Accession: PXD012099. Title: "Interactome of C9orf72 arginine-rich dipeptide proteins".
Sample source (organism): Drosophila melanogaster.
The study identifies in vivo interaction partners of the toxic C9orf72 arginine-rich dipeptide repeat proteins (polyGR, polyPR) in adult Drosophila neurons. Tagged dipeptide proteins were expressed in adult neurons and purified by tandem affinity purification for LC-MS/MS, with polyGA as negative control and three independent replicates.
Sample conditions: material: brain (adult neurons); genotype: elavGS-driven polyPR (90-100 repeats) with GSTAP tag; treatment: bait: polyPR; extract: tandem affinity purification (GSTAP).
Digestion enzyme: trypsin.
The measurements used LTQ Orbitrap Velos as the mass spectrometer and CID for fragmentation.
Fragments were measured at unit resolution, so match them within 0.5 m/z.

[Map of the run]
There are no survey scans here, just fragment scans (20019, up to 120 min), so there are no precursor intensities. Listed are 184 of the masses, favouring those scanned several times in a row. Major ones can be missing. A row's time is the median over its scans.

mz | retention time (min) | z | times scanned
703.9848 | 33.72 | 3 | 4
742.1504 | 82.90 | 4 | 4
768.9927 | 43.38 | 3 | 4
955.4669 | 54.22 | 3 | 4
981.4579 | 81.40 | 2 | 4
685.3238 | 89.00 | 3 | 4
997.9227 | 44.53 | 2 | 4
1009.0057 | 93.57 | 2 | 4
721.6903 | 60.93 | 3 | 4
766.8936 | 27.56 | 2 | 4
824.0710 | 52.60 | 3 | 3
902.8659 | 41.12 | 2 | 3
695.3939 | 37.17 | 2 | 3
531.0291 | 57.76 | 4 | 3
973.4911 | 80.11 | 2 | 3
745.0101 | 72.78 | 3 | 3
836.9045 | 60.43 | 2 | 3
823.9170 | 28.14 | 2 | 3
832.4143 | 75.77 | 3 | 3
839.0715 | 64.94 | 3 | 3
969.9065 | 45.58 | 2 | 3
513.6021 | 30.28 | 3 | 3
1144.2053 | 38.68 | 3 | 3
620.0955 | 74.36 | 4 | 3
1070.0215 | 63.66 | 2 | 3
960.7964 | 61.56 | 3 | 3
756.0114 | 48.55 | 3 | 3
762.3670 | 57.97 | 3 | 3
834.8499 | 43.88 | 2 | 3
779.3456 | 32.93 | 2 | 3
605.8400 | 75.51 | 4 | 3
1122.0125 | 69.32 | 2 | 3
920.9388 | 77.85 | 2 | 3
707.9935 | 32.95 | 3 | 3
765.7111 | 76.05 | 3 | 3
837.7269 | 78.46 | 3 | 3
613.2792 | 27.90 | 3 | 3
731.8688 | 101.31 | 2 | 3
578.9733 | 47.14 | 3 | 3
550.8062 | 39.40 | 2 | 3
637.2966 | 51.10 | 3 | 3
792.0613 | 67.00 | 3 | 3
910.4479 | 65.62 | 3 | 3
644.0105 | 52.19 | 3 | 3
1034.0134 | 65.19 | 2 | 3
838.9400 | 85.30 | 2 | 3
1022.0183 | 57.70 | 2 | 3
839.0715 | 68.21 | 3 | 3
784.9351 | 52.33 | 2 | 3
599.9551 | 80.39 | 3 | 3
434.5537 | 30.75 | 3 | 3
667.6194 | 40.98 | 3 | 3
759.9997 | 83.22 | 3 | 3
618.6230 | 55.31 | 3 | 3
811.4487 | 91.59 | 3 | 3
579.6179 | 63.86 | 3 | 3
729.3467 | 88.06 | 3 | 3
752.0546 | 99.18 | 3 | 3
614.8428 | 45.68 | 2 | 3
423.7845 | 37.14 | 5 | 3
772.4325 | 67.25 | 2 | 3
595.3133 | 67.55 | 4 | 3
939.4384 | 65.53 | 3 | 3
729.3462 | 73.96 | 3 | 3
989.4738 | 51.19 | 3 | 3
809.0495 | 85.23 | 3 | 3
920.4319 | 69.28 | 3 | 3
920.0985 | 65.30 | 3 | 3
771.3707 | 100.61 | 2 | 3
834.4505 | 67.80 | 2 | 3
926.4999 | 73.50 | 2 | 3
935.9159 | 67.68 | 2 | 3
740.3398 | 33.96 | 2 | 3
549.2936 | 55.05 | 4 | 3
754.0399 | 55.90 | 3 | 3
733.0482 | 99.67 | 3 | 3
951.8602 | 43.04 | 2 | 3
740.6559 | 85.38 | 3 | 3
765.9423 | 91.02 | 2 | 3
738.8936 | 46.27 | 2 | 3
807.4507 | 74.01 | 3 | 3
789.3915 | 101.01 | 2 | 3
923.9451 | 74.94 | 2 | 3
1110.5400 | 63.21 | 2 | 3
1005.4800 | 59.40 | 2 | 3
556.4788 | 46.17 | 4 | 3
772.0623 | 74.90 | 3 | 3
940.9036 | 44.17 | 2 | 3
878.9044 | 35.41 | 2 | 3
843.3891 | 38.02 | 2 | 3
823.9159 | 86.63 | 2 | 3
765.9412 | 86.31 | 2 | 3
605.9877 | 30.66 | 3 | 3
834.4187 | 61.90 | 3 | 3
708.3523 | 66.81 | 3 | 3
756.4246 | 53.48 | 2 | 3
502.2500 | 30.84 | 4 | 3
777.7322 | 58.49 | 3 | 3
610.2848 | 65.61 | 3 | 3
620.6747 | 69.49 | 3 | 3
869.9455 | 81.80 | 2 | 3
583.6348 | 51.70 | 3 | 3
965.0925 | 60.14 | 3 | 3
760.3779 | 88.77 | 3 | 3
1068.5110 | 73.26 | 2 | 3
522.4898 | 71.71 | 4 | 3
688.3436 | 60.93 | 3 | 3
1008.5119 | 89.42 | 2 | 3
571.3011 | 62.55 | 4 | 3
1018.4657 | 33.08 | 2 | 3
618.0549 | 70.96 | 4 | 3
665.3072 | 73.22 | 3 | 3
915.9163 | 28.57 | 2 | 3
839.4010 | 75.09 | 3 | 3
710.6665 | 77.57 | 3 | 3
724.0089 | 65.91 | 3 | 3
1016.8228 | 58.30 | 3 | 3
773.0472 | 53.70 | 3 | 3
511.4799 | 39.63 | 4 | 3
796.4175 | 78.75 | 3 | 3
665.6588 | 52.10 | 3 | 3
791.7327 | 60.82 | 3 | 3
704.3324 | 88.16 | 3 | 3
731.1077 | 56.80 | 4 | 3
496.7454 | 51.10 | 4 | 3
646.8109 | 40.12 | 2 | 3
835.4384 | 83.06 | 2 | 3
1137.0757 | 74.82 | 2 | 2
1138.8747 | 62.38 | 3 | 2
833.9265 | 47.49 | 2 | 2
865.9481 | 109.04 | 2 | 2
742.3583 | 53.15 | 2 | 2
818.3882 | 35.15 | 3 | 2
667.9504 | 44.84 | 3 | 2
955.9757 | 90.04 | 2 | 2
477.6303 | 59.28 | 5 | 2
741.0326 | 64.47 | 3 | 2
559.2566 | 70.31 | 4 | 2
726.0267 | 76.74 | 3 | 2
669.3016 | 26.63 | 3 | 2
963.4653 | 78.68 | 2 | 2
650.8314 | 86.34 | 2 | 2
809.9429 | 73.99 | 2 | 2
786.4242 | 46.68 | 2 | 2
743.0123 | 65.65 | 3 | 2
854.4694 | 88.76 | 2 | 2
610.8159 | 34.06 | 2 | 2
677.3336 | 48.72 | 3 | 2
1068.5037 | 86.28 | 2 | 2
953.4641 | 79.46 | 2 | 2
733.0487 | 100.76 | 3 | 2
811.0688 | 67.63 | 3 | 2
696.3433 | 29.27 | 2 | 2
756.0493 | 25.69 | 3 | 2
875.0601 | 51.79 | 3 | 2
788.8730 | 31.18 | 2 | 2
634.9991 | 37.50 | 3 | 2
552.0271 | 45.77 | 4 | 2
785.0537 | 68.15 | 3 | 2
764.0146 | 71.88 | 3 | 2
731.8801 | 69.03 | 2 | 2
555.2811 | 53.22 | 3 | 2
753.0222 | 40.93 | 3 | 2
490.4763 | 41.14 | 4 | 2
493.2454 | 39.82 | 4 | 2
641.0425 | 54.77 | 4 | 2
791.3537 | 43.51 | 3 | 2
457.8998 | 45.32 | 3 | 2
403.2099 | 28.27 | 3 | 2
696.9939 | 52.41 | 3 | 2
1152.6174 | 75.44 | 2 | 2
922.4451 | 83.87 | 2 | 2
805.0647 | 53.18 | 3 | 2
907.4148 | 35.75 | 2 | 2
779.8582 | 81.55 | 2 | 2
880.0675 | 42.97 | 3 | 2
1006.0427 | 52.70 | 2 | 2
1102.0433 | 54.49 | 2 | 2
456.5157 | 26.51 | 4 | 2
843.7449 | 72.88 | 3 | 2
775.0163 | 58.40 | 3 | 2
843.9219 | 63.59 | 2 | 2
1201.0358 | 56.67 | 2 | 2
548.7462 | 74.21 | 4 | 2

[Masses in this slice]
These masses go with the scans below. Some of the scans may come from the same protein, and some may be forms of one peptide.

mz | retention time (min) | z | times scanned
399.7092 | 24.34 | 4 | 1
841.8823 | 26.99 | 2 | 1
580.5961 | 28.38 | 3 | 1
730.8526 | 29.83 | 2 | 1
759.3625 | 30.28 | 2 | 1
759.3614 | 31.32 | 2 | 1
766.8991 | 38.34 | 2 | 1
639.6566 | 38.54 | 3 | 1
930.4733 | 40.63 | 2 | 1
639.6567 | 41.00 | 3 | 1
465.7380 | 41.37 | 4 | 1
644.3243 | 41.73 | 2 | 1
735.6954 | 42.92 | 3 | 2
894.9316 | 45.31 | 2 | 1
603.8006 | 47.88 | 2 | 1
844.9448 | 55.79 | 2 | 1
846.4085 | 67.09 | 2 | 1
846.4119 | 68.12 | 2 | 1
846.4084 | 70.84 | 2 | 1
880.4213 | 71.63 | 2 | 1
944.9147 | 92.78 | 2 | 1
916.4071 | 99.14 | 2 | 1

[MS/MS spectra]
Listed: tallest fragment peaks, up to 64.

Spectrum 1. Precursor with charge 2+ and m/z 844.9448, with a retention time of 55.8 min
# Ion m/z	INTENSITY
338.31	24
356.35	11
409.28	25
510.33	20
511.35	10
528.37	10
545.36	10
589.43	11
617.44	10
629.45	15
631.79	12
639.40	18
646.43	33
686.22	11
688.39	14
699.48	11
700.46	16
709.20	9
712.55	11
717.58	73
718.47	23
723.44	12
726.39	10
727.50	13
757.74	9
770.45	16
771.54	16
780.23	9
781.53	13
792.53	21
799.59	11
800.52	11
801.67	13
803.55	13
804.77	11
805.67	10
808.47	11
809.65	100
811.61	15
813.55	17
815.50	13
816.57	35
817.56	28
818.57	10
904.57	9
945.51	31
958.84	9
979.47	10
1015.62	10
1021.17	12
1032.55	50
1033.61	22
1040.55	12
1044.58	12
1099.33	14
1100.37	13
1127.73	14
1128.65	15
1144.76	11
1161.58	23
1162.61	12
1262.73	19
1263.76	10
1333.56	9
Candidates, best first:
1. [+27.9949]-LLTATESEVATQNRK [fairly high, 85%]
Identified fragments: b_3-H2O 338.31, b_3 356.35, b_4-H2O 409.28, b_5-H2O 510.33, b_5 528.37, y_4 545.36, a_6 or y_5-NH3 629.45, b_6-H2O 639.40, y_5 646.43, y_6-H2O 699.48, y_6-NH3 700.46, y_6 717.58, y_6 13C 718.47, b_7-H2O 726.39, y_7 816.57, y_8 945.51, y_9-NH3 or a_10 1015.62, y_9 1032.55, y_9 13C 1033.61, b_11 1144.76, y_10 1161.58, y_10 13C 1162.61, y_11 1262.73, y_11 13C 1263.76, y_12 1333.56

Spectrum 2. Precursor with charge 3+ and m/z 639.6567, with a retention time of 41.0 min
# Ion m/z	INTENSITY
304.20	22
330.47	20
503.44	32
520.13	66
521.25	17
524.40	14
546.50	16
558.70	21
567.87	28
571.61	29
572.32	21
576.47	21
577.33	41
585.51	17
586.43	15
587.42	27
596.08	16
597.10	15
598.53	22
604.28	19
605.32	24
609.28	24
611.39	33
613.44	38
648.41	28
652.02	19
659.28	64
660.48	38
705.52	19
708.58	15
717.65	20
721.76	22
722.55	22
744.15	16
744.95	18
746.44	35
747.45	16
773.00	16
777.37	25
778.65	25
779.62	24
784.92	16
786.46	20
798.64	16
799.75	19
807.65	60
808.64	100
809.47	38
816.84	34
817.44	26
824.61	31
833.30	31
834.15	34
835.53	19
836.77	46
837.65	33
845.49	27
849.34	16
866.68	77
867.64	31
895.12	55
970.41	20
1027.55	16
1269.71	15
Candidates, best first:
1. KVQQIE[+57.0215]EDLEKSEER [very low, 25%]
2. KVQQIEE[+57.0215]DLEKSEER [very low, 20%]
3. KVQQIEEDLE[+57.0215]KSEER [very low, 15%]
4. KVQQIEED[+57.0215]LEKSEER [very low, 10%]
Positional isomers that this scan does not fully resolve.
Identified fragments, assuming the first: y_2 304.20, y_8^2 503.44, y_4 520.13, y_4 13C 521.25, y_9^2 567.87, y_5 648.41, y_11^2 717.65, y_6 777.37, b_13-H2O^2 798.64, b_13^2 807.65, y_13^2 845.49, y_14^2 895.12, b_8 1027.55, b_10 1269.71

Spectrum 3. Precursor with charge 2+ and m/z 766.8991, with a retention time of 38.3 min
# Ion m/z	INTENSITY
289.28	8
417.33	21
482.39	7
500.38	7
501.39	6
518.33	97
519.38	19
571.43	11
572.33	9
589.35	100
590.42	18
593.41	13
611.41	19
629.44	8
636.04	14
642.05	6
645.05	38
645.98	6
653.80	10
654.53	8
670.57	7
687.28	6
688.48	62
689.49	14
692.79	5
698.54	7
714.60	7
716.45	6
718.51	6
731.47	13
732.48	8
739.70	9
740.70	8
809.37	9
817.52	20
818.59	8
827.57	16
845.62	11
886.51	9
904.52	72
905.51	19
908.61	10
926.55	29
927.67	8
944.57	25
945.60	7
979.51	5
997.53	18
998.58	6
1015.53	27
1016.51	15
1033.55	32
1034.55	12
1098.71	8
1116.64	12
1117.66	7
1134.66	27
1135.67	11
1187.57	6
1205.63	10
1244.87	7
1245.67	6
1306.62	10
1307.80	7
Candidates, best first:
1. LLTATESEVATQNR [high, 99%]
Identified fragments: y_2 289.28, y_3 417.33, b_5-H2O 482.39, b_5 500.38, y_4 518.33, y_4 13C 519.38, y_5-H2O 571.43, y_5 589.35, y_5 13C 590.42, b_6-H2O 611.41, b_6 629.44, y_12-H2O^2 645.05, y_12^2 653.80, y_6-H2O 670.57, y_6 688.48, y_6 13C 689.49, b_7-H2O 698.54, b_7 716.45, y_7 817.52, y_7 13C 818.59, b_8-H2O 827.57, b_8 845.62, y_8-H2O 886.51, y_8 904.52, y_8 13C 905.51, b_9-H2O 926.55, b_9-H2O 13C 927.67, b_9 944.57, b_9 13C 945.60, b_10-H2O 997.53, b_10 or y_9-H2O 1015.53, y_9 1033.55, y_9 13C 1034.55, b_11-H2O 1098.71, b_11 1116.64, y_10 1134.66, y_10 13C 1135.67, y_11-H2O 1187.57, y_11 1205.63, b_12 1244.87, b_12 13C 1245.67, y_12 1306.62, y_12 13C 1307.80

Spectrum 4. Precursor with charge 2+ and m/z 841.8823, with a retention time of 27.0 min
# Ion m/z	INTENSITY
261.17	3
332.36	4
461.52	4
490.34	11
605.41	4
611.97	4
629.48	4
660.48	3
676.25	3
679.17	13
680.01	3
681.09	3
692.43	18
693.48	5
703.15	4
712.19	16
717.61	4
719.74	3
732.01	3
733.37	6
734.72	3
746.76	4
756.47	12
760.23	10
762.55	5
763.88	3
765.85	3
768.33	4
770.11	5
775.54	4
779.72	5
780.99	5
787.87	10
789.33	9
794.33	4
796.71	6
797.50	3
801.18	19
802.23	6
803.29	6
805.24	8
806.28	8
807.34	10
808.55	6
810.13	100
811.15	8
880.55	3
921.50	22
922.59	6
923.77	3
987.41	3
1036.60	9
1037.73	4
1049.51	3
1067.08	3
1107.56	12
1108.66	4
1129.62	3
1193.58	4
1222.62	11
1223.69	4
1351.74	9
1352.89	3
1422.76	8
Candidates, best first:
1. M[+15.9949]LAEDADTKSDEVSR [high, 99%]
Identified fragments: b_2 261.17, b_3 332.36, y_4 490.34, y_5 605.41, y_11^2 611.97, b_6-H2O 629.48, y_6 692.43, y_6 13C 693.48, y_13^2 712.19, y_8 921.50, y_8 13C 922.59, y_9 1036.60, y_9 13C 1037.73, y_10 1107.56, y_10 13C 1108.66, b_11 1193.58, y_11 1222.62, y_11 13C 1223.69, y_12 1351.74, y_12 13C 1352.89, y_13 1422.76

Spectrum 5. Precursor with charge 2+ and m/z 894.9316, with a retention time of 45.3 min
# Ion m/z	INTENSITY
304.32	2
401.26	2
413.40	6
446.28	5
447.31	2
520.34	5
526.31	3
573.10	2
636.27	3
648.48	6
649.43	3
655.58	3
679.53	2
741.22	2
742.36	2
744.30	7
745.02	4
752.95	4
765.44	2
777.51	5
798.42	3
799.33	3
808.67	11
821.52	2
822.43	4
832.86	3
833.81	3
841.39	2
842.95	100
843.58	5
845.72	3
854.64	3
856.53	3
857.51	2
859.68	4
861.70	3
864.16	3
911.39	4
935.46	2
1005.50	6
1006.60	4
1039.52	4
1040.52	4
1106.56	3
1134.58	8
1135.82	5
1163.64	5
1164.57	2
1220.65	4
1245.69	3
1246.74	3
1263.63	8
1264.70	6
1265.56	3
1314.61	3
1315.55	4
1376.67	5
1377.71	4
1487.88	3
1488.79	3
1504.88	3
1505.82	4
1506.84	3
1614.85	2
Candidates, best first:
1. [+57.0215]-VQQIEEDLEKSEER [medium, 70%]
Identified fragments: y_2 304.32, b_3 413.40, y_4 520.34, b_4 526.31, y_5 648.48, b_5 655.58, y_12^2 752.95, y_6 777.51, y_8 1005.50, y_8 13C 1006.60, y_9 1134.58, y_10-H2O 1245.69, y_10 1263.63, y_10 13C 1264.70, y_11 1376.67, y_11 13C 1377.71, y_12 1504.88

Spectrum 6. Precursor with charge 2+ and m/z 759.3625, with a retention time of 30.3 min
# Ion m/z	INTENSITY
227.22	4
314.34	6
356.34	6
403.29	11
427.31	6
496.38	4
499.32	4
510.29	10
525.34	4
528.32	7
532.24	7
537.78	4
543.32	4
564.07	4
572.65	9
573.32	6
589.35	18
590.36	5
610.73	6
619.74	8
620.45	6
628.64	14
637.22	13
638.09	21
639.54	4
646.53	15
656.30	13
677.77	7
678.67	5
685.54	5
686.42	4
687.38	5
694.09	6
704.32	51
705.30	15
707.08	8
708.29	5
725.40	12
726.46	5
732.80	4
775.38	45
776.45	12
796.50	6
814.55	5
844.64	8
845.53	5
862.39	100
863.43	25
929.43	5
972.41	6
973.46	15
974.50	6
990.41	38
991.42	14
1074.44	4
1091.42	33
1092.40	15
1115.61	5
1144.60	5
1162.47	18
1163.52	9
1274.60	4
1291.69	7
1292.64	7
Candidates, best first:
1. LLEATQSADE[+57.0215]NNR [medium, 70%]
2. LLEATQSAD[+57.0215]ENNR [very low, 5%]
Positional isomers that this scan does not fully resolve.
Identified fragments, assuming the first: b_2 227.22, b_3 356.34, y_3 403.29, b_4 427.31, b_5-H2O 510.29, b_5 528.32, y_4 589.35, y_4 13C 590.36, y_11^2 646.53, b_6 656.30, y_5-NH3 687.38, y_5 704.32, y_5 13C 705.30, b_7-H2O 725.40, y_6 775.38, y_6 13C 776.45, b_8-H2O 796.50, b_8 814.55, y_7 862.39, y_7 13C 863.43, b_9 929.43, y_8-H2O 972.41, y_8-NH3 973.46, y_8-NH3 13C 974.50, y_8 990.41, y_8 13C 991.42, y_9-NH3 1074.44, y_9 1091.42, y_9 13C 1092.40, b_10 1115.61, y_10-H2O 1144.60, y_10 1162.47, y_10 13C 1163.52, y_11-NH3 1274.60, y_11 1291.69

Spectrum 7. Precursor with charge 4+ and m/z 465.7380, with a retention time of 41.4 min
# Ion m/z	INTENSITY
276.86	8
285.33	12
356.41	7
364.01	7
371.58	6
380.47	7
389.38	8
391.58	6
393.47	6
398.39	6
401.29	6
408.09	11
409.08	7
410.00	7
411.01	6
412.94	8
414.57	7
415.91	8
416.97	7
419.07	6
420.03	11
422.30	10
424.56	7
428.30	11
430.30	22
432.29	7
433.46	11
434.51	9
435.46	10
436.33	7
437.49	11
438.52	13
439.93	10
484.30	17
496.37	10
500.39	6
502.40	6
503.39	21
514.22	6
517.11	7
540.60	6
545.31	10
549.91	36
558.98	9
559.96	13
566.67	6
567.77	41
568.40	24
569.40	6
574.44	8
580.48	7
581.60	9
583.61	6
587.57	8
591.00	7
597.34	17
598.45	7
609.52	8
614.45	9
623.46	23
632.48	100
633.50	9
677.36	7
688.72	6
Candidates, best first:
1. KVQQIEEDLEKSEER [high, 99%]
Identified fragments: y_6^2 389.38, b_7^2 428.30, b_4 484.30, y_8^2 503.39, y_9^2 567.77, b_5 597.34, b_5 13C 598.45, y_10^2 632.48

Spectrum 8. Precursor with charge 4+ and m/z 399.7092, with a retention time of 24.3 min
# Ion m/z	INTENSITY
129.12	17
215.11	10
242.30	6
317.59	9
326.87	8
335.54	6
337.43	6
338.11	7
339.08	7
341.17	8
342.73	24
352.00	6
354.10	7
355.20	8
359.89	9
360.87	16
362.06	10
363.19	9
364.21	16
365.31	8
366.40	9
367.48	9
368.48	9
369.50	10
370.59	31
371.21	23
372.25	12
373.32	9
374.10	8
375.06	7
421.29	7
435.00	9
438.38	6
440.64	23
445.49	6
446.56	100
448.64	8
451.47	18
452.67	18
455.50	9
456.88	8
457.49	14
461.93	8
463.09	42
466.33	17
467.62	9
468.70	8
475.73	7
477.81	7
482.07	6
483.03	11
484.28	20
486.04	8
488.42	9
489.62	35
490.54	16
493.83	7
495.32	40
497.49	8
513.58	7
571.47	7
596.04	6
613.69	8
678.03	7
Candidates, best first:
1. LKEAEQRAE[+57.0215]HAEK [very low, 25%]
2. LKEAE[+57.0215]QRAEHAEK [very low, 15%]
Positional isomers that this scan does not fully resolve.
Identified fragments, assuming the first: y_1-H2O 129.12, b_2 242.30, b_3 or y_6^2 371.21, y_4 484.28, y_12^3 495.32, b_5 571.47, y_10^2 613.69, y_11^2 678.03

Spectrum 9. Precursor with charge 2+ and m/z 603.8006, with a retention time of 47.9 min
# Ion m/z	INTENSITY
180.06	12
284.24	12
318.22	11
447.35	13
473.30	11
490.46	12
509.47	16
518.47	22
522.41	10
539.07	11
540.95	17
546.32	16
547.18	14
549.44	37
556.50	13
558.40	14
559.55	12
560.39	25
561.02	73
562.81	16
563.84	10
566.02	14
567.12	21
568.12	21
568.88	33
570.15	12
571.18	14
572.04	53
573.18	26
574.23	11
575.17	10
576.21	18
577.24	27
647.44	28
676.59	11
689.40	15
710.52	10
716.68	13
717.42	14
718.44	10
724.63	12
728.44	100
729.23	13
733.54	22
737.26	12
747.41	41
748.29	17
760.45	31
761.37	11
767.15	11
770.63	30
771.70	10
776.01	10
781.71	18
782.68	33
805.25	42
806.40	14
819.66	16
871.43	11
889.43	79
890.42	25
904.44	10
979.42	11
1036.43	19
Candidates, best first:
1. [+57.0215]-IM[+15.9949]ELEEELK [fairly high, 85%]
Identified fragments: b_2 318.22, b_3 447.35, y_4 518.47, b_4 560.39, y_5 647.44, b_5 689.40, y_6 760.45, y_6 13C 761.37, y_7 889.43, y_7 13C 890.42, y_8 1036.43

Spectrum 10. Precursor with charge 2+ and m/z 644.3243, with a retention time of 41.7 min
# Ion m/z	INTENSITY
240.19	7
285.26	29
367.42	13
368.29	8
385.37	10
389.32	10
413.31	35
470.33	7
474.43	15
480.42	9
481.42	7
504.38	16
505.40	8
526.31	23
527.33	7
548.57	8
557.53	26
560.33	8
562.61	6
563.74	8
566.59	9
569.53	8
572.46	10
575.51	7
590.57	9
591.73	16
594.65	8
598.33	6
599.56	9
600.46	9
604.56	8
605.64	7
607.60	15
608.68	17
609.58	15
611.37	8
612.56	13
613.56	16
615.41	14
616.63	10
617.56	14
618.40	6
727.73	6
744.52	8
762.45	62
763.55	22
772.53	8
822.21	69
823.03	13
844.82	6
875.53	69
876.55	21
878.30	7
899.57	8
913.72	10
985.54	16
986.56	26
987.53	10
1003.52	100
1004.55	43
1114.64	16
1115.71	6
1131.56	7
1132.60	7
Candidates, best first:
1. [+57.0215]-VQQIEEDLEK [fairly high, 85%]
Identified fragments: b_2 285.26, a_3 385.37, y_3 389.32, b_3 413.31, y_4 504.38, b_4 526.31, b_4 13C 527.33, y_9-H2O^2 557.53, y_9^2 566.59, y_5-H2O 615.41, y_6 762.45, y_6 13C 763.55, y_7 875.53, y_7 13C 876.55, b_7 899.57, y_8-H2O 985.54, y_8-NH3 986.56, y_8-NH3 13C 987.53, y_8 1003.52, y_8 13C 1004.55, y_9-NH3 1114.64, y_9-NH3 13C 1115.71, y_9 1131.56

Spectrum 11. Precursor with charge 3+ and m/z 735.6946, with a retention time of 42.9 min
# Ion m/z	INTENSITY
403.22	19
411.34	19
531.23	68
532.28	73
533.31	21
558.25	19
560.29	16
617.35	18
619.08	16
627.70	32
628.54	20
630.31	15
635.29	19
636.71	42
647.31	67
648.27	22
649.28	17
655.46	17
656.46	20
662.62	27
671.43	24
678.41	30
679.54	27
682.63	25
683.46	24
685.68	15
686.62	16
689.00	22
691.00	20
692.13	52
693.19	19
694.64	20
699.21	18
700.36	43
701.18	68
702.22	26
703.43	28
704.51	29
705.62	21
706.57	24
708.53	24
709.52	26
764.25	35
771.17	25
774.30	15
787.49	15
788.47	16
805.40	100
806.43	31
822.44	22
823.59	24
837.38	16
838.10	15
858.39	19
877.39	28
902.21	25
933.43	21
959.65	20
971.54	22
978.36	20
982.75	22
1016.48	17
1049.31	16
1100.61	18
Candidates, best first:
1. STTAQQKLLEATQSADENNR [high, 99%]
Identified fragments: y_3 403.22, y_4 532.28, y_4 13C 533.31, b_6 617.35, y_5-NH3 630.31, b_12^2 636.71, y_5 647.31, y_5 13C 648.27, b_13-H2O^2 692.13, b_13^2 701.18, y_7 805.40, y_7 13C 806.43, b_16^2 837.38, b_8 858.39, b_17^2 902.21, y_8 933.43, b_9 971.54, y_9-H2O or b_19^2 1016.48, b_10 1100.61

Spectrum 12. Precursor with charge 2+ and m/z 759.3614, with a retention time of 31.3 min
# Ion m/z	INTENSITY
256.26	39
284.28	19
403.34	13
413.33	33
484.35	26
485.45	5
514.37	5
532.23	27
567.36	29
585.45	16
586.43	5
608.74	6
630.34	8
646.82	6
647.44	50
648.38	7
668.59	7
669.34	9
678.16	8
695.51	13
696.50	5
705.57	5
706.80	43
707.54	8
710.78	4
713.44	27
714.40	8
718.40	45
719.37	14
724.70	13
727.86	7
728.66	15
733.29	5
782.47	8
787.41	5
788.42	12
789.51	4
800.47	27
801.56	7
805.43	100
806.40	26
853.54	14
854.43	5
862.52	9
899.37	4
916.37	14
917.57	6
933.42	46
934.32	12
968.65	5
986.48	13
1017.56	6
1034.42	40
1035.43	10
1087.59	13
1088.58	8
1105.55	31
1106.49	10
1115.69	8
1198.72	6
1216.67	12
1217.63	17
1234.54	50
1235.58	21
Compared with scan 11, the neutral mass is about 687.35 Da lighter. Recurring here: that scan's y_3, y_4, y_5, y_7 and y_8. Moved by the same mass: scan 11's b_9 to 284.28 (b_2 here), b_10 to 413.33 (b_3 here).
Candidates, best first:
1. [+57.0215]-LLEATQSADENNR [medium, 70%]
Identified fragments: a_2 256.26, b_2 284.28, y_3 403.34, b_3 413.33, b_4 484.35, b_4 13C 485.45, y_4-H2O 514.37, y_4 532.23, b_5-H2O 567.36, b_5 585.45, b_5 13C 586.43, y_5-NH3 630.34, y_5 647.44, y_5 13C 648.38, b_6-H2O 695.51, b_6 713.44, b_6 13C 714.40, y_6 718.40, y_6 13C 719.37, b_7-H2O 782.47, y_7-H2O 787.41, y_7-NH3 788.42, y_7-NH3 13C 789.51, b_7 800.47, b_7 13C 801.56, y_7 805.43, y_7 13C 806.40, b_8-H2O 853.54, y_8-NH3 916.37, y_8 933.42, y_8 13C 934.32, b_9-H2O 968.65, b_9 986.48, y_9-NH3 1017.56, y_9 1034.42, y_9 13C 1035.43, y_10-H2O or a_10 1087.59, y_10 1105.55, y_10 13C 1106.49, b_10 1115.69, y_11-H2O 1216.67, y_11-NH3 1217.63, y_11 1234.54, y_11 13C 1235.58

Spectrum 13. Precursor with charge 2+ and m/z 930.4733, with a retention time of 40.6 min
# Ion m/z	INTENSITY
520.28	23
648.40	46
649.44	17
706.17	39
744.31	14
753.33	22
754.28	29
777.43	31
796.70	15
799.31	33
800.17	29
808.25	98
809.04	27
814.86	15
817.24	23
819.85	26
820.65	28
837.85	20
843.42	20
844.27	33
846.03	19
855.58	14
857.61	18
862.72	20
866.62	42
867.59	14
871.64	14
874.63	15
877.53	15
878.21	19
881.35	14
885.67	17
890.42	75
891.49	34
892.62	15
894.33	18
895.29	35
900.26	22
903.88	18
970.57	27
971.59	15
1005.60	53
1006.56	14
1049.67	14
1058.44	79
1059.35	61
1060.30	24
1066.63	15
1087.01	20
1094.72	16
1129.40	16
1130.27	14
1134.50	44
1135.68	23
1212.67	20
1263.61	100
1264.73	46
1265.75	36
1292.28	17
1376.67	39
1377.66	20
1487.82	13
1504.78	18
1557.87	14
Candidates, best first:
1. KVQQIEEDLEKSEER [high, 99%]
Identified fragments: y_4 520.28, y_5 648.40, y_5 13C 649.44, y_6 777.43, b_14^2 843.42, b_7 855.58, y_14^2 866.62, y_7 890.42, y_7 13C 891.49, b_8 970.57, b_8 13C 971.59, y_8 1005.60, y_8 13C 1006.56, b_9-NH3 1066.63, y_9 1134.50, y_9 13C 1135.68, b_10 1212.67, y_10 1263.61, y_10 13C 1264.73, y_11 1376.67, y_11 13C 1377.66, y_12 1504.78

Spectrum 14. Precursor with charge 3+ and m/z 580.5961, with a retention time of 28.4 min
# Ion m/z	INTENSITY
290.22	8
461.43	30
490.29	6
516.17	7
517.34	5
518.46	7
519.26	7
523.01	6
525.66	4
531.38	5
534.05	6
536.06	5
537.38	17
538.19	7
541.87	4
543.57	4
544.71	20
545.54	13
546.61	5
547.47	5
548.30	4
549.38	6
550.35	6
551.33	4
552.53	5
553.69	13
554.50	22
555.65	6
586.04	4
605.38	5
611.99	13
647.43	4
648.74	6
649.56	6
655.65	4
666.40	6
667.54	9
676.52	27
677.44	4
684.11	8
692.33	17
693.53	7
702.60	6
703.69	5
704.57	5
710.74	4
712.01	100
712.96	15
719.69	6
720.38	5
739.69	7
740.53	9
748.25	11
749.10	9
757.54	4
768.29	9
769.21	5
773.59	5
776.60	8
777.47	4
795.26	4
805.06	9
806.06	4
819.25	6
Relative to scan 4, the neutral mass is about 57.02 Da heavier. Shared peaks include scan 4's y_4, y_5, y_6, y_11^2 and y_13^2.
Candidates, best first:
1. [+57.0215]-M[+15.9949]LAEDADTKSDEVSR [fairly high, 90%]
Identified fragments: a_2 290.22, y_8^2 461.43, y_4 490.29, y_10^2 554.50, y_5 605.38, y_11^2 611.99, y_12-H2O^2 667.54, y_12^2 676.52, y_6 692.33, y_6 13C 693.53, y_13^2 712.01, y_14^2 768.29, b_7 819.25

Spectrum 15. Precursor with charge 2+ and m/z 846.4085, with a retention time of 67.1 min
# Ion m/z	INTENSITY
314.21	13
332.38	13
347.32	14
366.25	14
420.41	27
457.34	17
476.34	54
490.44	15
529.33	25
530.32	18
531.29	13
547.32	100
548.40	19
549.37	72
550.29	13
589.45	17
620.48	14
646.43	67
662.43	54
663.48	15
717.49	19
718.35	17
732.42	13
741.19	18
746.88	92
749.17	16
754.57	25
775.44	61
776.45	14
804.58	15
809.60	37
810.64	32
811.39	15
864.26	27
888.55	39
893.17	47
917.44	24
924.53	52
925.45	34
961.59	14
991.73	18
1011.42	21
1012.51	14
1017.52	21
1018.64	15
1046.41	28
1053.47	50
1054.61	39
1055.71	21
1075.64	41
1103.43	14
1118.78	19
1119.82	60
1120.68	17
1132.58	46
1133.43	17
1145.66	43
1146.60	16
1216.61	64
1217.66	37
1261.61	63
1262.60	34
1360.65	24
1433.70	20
Candidates, best first:
1. LAFVEDELEVAED[+57.0215]R [low, 50%]
2. LAFVEDELEVAE[+57.0215]DR [very low, 20%]
Positional isomers that this scan does not fully resolve.
Identified fragments, assuming the first: b_3-H2O 314.21, b_3 332.38, y_2 347.32, y_3 476.34, y_4-H2O 529.33, y_4 547.32, y_4 13C 548.40, y_5 646.43, y_12^2 754.57, y_6 775.44, y_6 13C 776.45, b_7 804.58, y_7 888.55, b_8 917.44, y_8 1017.52, y_8 13C 1018.64, y_9 1132.58, y_9 13C 1133.43, b_10 1145.66, b_10 13C 1146.60, b_11 1216.61, b_11 13C 1217.66, y_10 1261.61, y_10 13C 1262.60, y_11 1360.65

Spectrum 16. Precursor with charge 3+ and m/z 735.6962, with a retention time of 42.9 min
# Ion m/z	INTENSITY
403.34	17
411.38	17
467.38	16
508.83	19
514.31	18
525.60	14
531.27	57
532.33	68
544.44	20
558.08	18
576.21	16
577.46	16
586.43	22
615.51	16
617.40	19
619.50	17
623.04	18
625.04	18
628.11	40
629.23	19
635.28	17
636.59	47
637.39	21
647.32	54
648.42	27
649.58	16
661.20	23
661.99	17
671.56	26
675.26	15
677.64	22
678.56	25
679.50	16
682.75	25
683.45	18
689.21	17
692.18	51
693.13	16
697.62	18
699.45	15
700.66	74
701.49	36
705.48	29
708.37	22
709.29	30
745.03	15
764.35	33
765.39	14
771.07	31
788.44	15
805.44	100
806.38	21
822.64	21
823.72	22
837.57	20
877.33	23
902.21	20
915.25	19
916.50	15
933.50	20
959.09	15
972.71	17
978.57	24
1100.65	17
The same precursor as scan 11 and at about the same time. Recurring here: that scan's b_10, b_16^2, b_17^2, y_3, y_4, y_5, y_7 and y_8.
Candidates, best first:
1. STTAQQKLLEATQSADENNR [high, 99%]
Identified fragments: y_3 403.34, y_4-H2O 514.31, y_4 532.33, b_11^2 586.43, b_6 617.40, b_12-H2O^2 628.11, y_5 647.32, y_5 13C 648.42, b_15-H2O^2 771.07, y_7 805.44, y_7 13C 806.38, b_16^2 837.57, b_17^2 902.21, y_8 933.50, b_10 1100.65

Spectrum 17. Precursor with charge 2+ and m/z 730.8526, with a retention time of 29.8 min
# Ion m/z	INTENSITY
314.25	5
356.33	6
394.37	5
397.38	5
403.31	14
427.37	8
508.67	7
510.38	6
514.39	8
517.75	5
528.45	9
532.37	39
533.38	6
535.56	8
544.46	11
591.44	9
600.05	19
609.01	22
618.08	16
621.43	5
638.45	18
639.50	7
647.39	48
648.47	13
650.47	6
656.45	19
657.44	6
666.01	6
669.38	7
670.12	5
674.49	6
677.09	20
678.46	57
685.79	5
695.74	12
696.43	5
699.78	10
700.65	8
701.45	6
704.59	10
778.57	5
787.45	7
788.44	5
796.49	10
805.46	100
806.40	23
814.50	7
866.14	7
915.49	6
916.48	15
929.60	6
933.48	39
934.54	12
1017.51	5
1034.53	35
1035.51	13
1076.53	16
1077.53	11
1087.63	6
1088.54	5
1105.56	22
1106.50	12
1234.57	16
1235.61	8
Relative to scan 11, this peptide measures about 744.37 Da lighter. The peaks in common include that scan's y_3, y_4, y_5, y_7 and y_8. Moved by the same mass: that scan's b_10 to 356.33 (b_3 here).
Candidates, best first:
1. LLEATQSADENNR [high, 99%]
Identified fragments: b_3 356.33, y_3 403.31, b_4 427.37, b_5-H2O 510.38, y_4-H2O 514.39, b_5 528.45, y_4 532.37, y_4 13C 533.38, y_10-H2O^2 544.46, y_11-H2O^2 609.01, y_11^2 618.08, b_6-H2O 638.45, y_5 647.39, y_5 13C 648.47, b_6 656.45, b_6 13C 657.44, y_12^2 674.49, y_7-H2O 787.45, b_8-H2O 796.49, y_7 805.46, y_7 13C 806.40, b_8 814.50, y_8-H2O 915.49, y_8-NH3 916.48, b_9 929.60, y_8 933.48, y_8 13C 934.54, y_9-NH3 1017.51, y_9 1034.53, y_9 13C 1035.51, y_10-H2O 1087.63, y_10 1105.56, y_10 13C 1106.50, y_11 1234.57, y_11 13C 1235.61

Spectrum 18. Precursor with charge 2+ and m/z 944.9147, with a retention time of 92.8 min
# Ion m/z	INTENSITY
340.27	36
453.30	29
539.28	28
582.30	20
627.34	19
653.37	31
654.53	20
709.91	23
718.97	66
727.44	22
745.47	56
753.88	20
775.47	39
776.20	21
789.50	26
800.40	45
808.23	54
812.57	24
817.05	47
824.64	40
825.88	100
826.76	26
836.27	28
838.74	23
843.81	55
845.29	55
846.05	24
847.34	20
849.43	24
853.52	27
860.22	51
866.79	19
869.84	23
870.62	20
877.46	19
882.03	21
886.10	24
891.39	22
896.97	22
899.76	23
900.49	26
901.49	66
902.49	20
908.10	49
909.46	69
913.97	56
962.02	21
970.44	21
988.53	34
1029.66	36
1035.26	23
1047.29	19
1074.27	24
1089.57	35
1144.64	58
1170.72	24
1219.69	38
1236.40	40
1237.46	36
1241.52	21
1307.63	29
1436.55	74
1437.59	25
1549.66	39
Candidates, best first:
1. AIC[+57.0215]D[+57.0215]DLDQTFAELTGY [very low, 30%]
2. AIC[+57.0215]DD[+57.0215]LDQTFAELTGY [very low, 30%]
Positional isomers that this scan does not fully resolve.
Identified fragments, assuming the first: y_3 340.27, y_4 453.30, y_5 582.30, y_6 653.37, b_6-H2O 727.44, b_6 745.47, y_7 800.40, b_7 860.22, y_8 901.49, y_8 13C 902.49, b_8-H2O 970.44, b_8 988.53, y_9 1029.66, b_9 1089.57, y_10 1144.64, b_10 1236.40, b_10 13C 1237.46, b_11 1307.63, b_12 1436.55, b_12 13C 1437.59, b_13 1549.66

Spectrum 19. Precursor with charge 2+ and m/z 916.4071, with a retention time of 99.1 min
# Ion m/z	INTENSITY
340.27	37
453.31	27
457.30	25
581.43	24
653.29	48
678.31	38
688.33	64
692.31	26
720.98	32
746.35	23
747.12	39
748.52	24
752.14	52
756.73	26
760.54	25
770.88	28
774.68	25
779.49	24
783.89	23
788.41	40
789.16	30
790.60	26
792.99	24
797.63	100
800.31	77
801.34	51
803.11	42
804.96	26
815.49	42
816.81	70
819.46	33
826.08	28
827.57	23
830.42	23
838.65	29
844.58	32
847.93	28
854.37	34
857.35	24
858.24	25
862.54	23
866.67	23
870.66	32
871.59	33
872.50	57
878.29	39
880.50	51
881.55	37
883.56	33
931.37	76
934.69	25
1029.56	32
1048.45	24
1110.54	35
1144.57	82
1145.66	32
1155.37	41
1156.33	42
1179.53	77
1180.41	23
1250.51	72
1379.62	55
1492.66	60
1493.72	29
Candidates, best first:
1. AIC[+57.0215]DDLDQTFAELTGY [high, 99%]
Identified fragments: y_3 340.27, y_4 453.31, y_6 653.29, b_6 688.33, y_7 800.31, y_7 13C 801.34, b_8 931.37, y_9 1029.56, y_10 1144.57, y_10 13C 1145.66, b_10 1179.53, b_10 13C 1180.41, b_11 1250.51, b_12 1379.62, b_13 1492.66, b_13 13C 1493.72

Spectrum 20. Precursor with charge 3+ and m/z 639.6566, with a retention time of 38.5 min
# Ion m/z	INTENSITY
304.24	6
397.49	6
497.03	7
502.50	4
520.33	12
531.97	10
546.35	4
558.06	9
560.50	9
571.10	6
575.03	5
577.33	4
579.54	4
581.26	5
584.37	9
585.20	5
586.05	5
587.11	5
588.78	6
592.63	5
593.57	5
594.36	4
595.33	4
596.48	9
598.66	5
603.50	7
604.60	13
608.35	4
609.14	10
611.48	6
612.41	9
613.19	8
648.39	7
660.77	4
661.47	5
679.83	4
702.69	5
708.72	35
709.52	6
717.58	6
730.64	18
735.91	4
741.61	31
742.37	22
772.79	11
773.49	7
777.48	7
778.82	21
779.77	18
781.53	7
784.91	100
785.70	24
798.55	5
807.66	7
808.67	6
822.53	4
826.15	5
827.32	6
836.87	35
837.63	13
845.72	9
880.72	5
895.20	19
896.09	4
Candidates, best first:
1. KVQQIEED[+57.0215]LEKSEER [low, 45%]
2. KVQQIEE[+57.0215]DLEKSEER [very low, 15%]
3. KVQQIEEDLE[+57.0215]KSEER [very low, 10%]
Positional isomers that this scan does not fully resolve.
Identified fragments, assuming the first: y_2 304.24, y_4 520.33, y_8^2 531.97, y_9^2 596.48, y_5 648.39, y_6 777.48, y_12^2 781.53, y_13^2 845.72, y_14^2 895.20

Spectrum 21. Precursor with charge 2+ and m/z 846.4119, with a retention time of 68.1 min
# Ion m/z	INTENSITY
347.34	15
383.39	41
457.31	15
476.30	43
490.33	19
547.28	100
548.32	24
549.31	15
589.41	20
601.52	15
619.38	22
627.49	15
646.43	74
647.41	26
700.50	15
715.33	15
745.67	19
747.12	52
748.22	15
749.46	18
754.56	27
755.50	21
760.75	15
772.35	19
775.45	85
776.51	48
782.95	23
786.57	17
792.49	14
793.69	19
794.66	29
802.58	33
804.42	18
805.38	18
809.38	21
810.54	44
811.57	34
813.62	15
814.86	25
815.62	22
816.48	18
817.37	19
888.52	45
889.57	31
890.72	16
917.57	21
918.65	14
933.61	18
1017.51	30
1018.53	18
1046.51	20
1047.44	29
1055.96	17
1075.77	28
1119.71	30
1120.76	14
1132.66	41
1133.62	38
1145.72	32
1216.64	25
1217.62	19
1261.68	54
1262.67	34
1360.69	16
Candidates, best first:
1. LAFVEDELEVAED[+57.0215]R [low, 50%]
2. LAFVEDELEVAE[+57.0215]DR [very low, 25%]
Positional isomers that this scan does not fully resolve.
Identified fragments, assuming the first: y_2 347.34, y_3 476.30, y_4 547.28, y_4 13C 548.32, y_5 646.43, y_12^2 754.56, y_6 775.45, y_6 13C 776.51, b_7 804.42, y_7 888.52, y_7 13C 889.57, b_8 917.57, b_8 13C 918.65, y_8 1017.51, y_8 13C 1018.53, b_9 1046.51, y_9 1132.66, b_10 1145.72, b_11 1216.64, b_11 13C 1217.62, y_10 1261.68, y_10 13C 1262.67, y_11 1360.69

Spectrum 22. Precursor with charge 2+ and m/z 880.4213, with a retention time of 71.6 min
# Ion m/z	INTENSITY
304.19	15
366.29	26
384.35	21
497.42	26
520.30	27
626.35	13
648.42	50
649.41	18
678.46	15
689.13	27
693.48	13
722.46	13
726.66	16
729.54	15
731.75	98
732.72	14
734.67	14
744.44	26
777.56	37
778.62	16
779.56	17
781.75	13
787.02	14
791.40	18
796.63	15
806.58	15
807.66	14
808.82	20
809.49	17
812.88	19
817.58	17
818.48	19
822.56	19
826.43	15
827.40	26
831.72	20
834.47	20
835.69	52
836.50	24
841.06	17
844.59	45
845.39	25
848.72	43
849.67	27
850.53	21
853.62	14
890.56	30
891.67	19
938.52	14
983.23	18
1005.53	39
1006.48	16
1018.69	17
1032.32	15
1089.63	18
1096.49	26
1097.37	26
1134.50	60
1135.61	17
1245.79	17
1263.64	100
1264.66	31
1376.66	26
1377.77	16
Relative to scan 13, the neutral mass is about 100.10 Da lighter. Recurring here: that scan's y_4, y_5, y_6, y_7, y_8, y_9, y_10 and y_11.
Candidates, best first:
1. [+27.9949]-VQQIEEDLEKSEER [fairly high, 85%]
Identified fragments: y_2 304.19, b_3-H2O 366.29, b_3 384.35, b_4 497.42, y_4 520.30, b_5 626.35, y_5 648.42, y_5 13C 649.41, y_11^2 689.13, y_6 777.56, y_6 13C 778.62, y_7 890.56, y_7 13C 891.67, y_8 1005.53, y_8 13C 1006.48, y_9 1134.50, y_9 13C 1135.61, y_10 1263.64, y_10 13C 1264.66, y_11 1376.66, y_11 13C 1377.77

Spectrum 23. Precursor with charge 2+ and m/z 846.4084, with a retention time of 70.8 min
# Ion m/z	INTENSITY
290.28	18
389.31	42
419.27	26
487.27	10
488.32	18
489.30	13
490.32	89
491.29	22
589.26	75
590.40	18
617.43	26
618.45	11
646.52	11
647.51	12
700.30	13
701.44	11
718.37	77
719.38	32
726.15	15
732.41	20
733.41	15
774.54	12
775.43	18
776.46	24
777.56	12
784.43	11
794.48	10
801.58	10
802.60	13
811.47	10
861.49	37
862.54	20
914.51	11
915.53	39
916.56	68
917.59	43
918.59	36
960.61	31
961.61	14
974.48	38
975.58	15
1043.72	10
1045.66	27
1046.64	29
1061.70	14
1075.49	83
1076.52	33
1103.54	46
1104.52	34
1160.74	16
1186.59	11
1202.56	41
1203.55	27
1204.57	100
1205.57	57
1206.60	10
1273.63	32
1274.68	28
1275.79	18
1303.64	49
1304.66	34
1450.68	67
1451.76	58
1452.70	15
Candidates, best first:
1. [+57.0215]-LAFVEDELEVAEDR [medium, 75%]
Identified fragments: y_2 290.28, b_3 389.31, y_3 419.27, b_4 488.32, y_4 490.32, y_4 13C 491.29, y_5 589.26, y_5 13C 590.40, b_5 617.43, b_5 13C 618.45, y_6-H2O 700.30, y_6 718.37, y_6 13C 719.38, y_12^2 726.15, b_6 732.41, b_7 861.49, b_7 13C 862.54, y_8 960.61, y_8 13C 961.61, b_8 974.48, b_8 13C 975.58, y_9 1075.49, y_9 13C 1076.52, b_9 1103.54, b_9 13C 1104.52, y_10-H2O 1186.59, b_10 1202.56, b_10 13C 1203.55, y_10 1204.57, y_10 13C 1205.57, b_11 1273.63, b_11 13C 1274.68, y_11 1303.64, y_11 13C 1304.66, y_12 1450.68, y_12 13C 1451.76

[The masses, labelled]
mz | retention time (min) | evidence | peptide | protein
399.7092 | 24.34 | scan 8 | LKEAEQRAE[+57.0215]HAEK (only a guess) | Tm2, if the peptide is right
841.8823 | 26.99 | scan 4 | M[+15.9949]LAEDADTKSDEVSR | Tm2
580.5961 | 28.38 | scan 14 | [+57.0215]-M[+15.9949]LAEDADTKSDEVSR | Tm2
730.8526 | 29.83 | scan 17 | LLEATQSADENNR | Tm2
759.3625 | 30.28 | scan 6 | LLEATQSADE[+57.0215]NNR (uncertain) | Tm2, if the peptide is right
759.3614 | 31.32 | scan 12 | [+57.0215]-LLEATQSADENNR (uncertain) | Tm2, if the peptide is right
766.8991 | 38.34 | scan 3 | LLTATESEVATQNR | Tm2
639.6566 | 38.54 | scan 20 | KVQQIEED[+57.0215]LEKSEER (only a guess) | Tm2, if the peptide is right
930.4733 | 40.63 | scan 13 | KVQQIEEDLEKSEER | Tm2
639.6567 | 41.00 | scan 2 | KVQQIE[+57.0215]EDLEKSEER (only a guess) | Tm2, if the peptide is right
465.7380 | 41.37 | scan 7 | KVQQIEEDLEKSEER | Tm2
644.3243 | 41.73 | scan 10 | [+57.0215]-VQQIEEDLEK | Tm2
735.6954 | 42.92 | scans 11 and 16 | STTAQQKLLEATQSADENNR | Tm2
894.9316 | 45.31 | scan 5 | [+57.0215]-VQQIEEDLEKSEER (uncertain) | Tm2, if the peptide is right
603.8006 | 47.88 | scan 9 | [+57.0215]-IM[+15.9949]ELEEELK | Tm2
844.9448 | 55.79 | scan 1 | [+27.9949]-LLTATESEVATQNRK | Tm2
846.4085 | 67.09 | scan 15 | LAFVEDELEVAED[+57.0215]R (uncertain) | Tm2, if the peptide is right
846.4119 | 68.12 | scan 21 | LAFVEDELEVAED[+57.0215]R (only a guess) | Tm2, if the peptide is right
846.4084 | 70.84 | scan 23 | [+57.0215]-LAFVEDELEVAEDR (uncertain) | Tm2, if the peptide is right
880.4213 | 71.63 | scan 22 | [+27.9949]-VQQIEEDLEKSEER | Tm2
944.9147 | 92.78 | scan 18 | AIC[+57.0215]D[+57.0215]DLDQTFAELTGY (only a guess) | Tm2, if the peptide is right
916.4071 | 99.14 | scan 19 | AIC[+57.0215]DDLDQTFAELTGY | Tm2

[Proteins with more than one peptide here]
- Scans 1, 3, 4, 7, 9, 10, 11, 13, 14, 16, 17, 19 and 22: 10 peptides of Tropomyosin-2 (Tm2, P09491). These scans cover residues 77-125, 153-167, 190-198 and 269-284 of its 284 residues. Scans 2, 5, 6, 8, 12, 15, 18, 20, 21 and 23 may belong here too.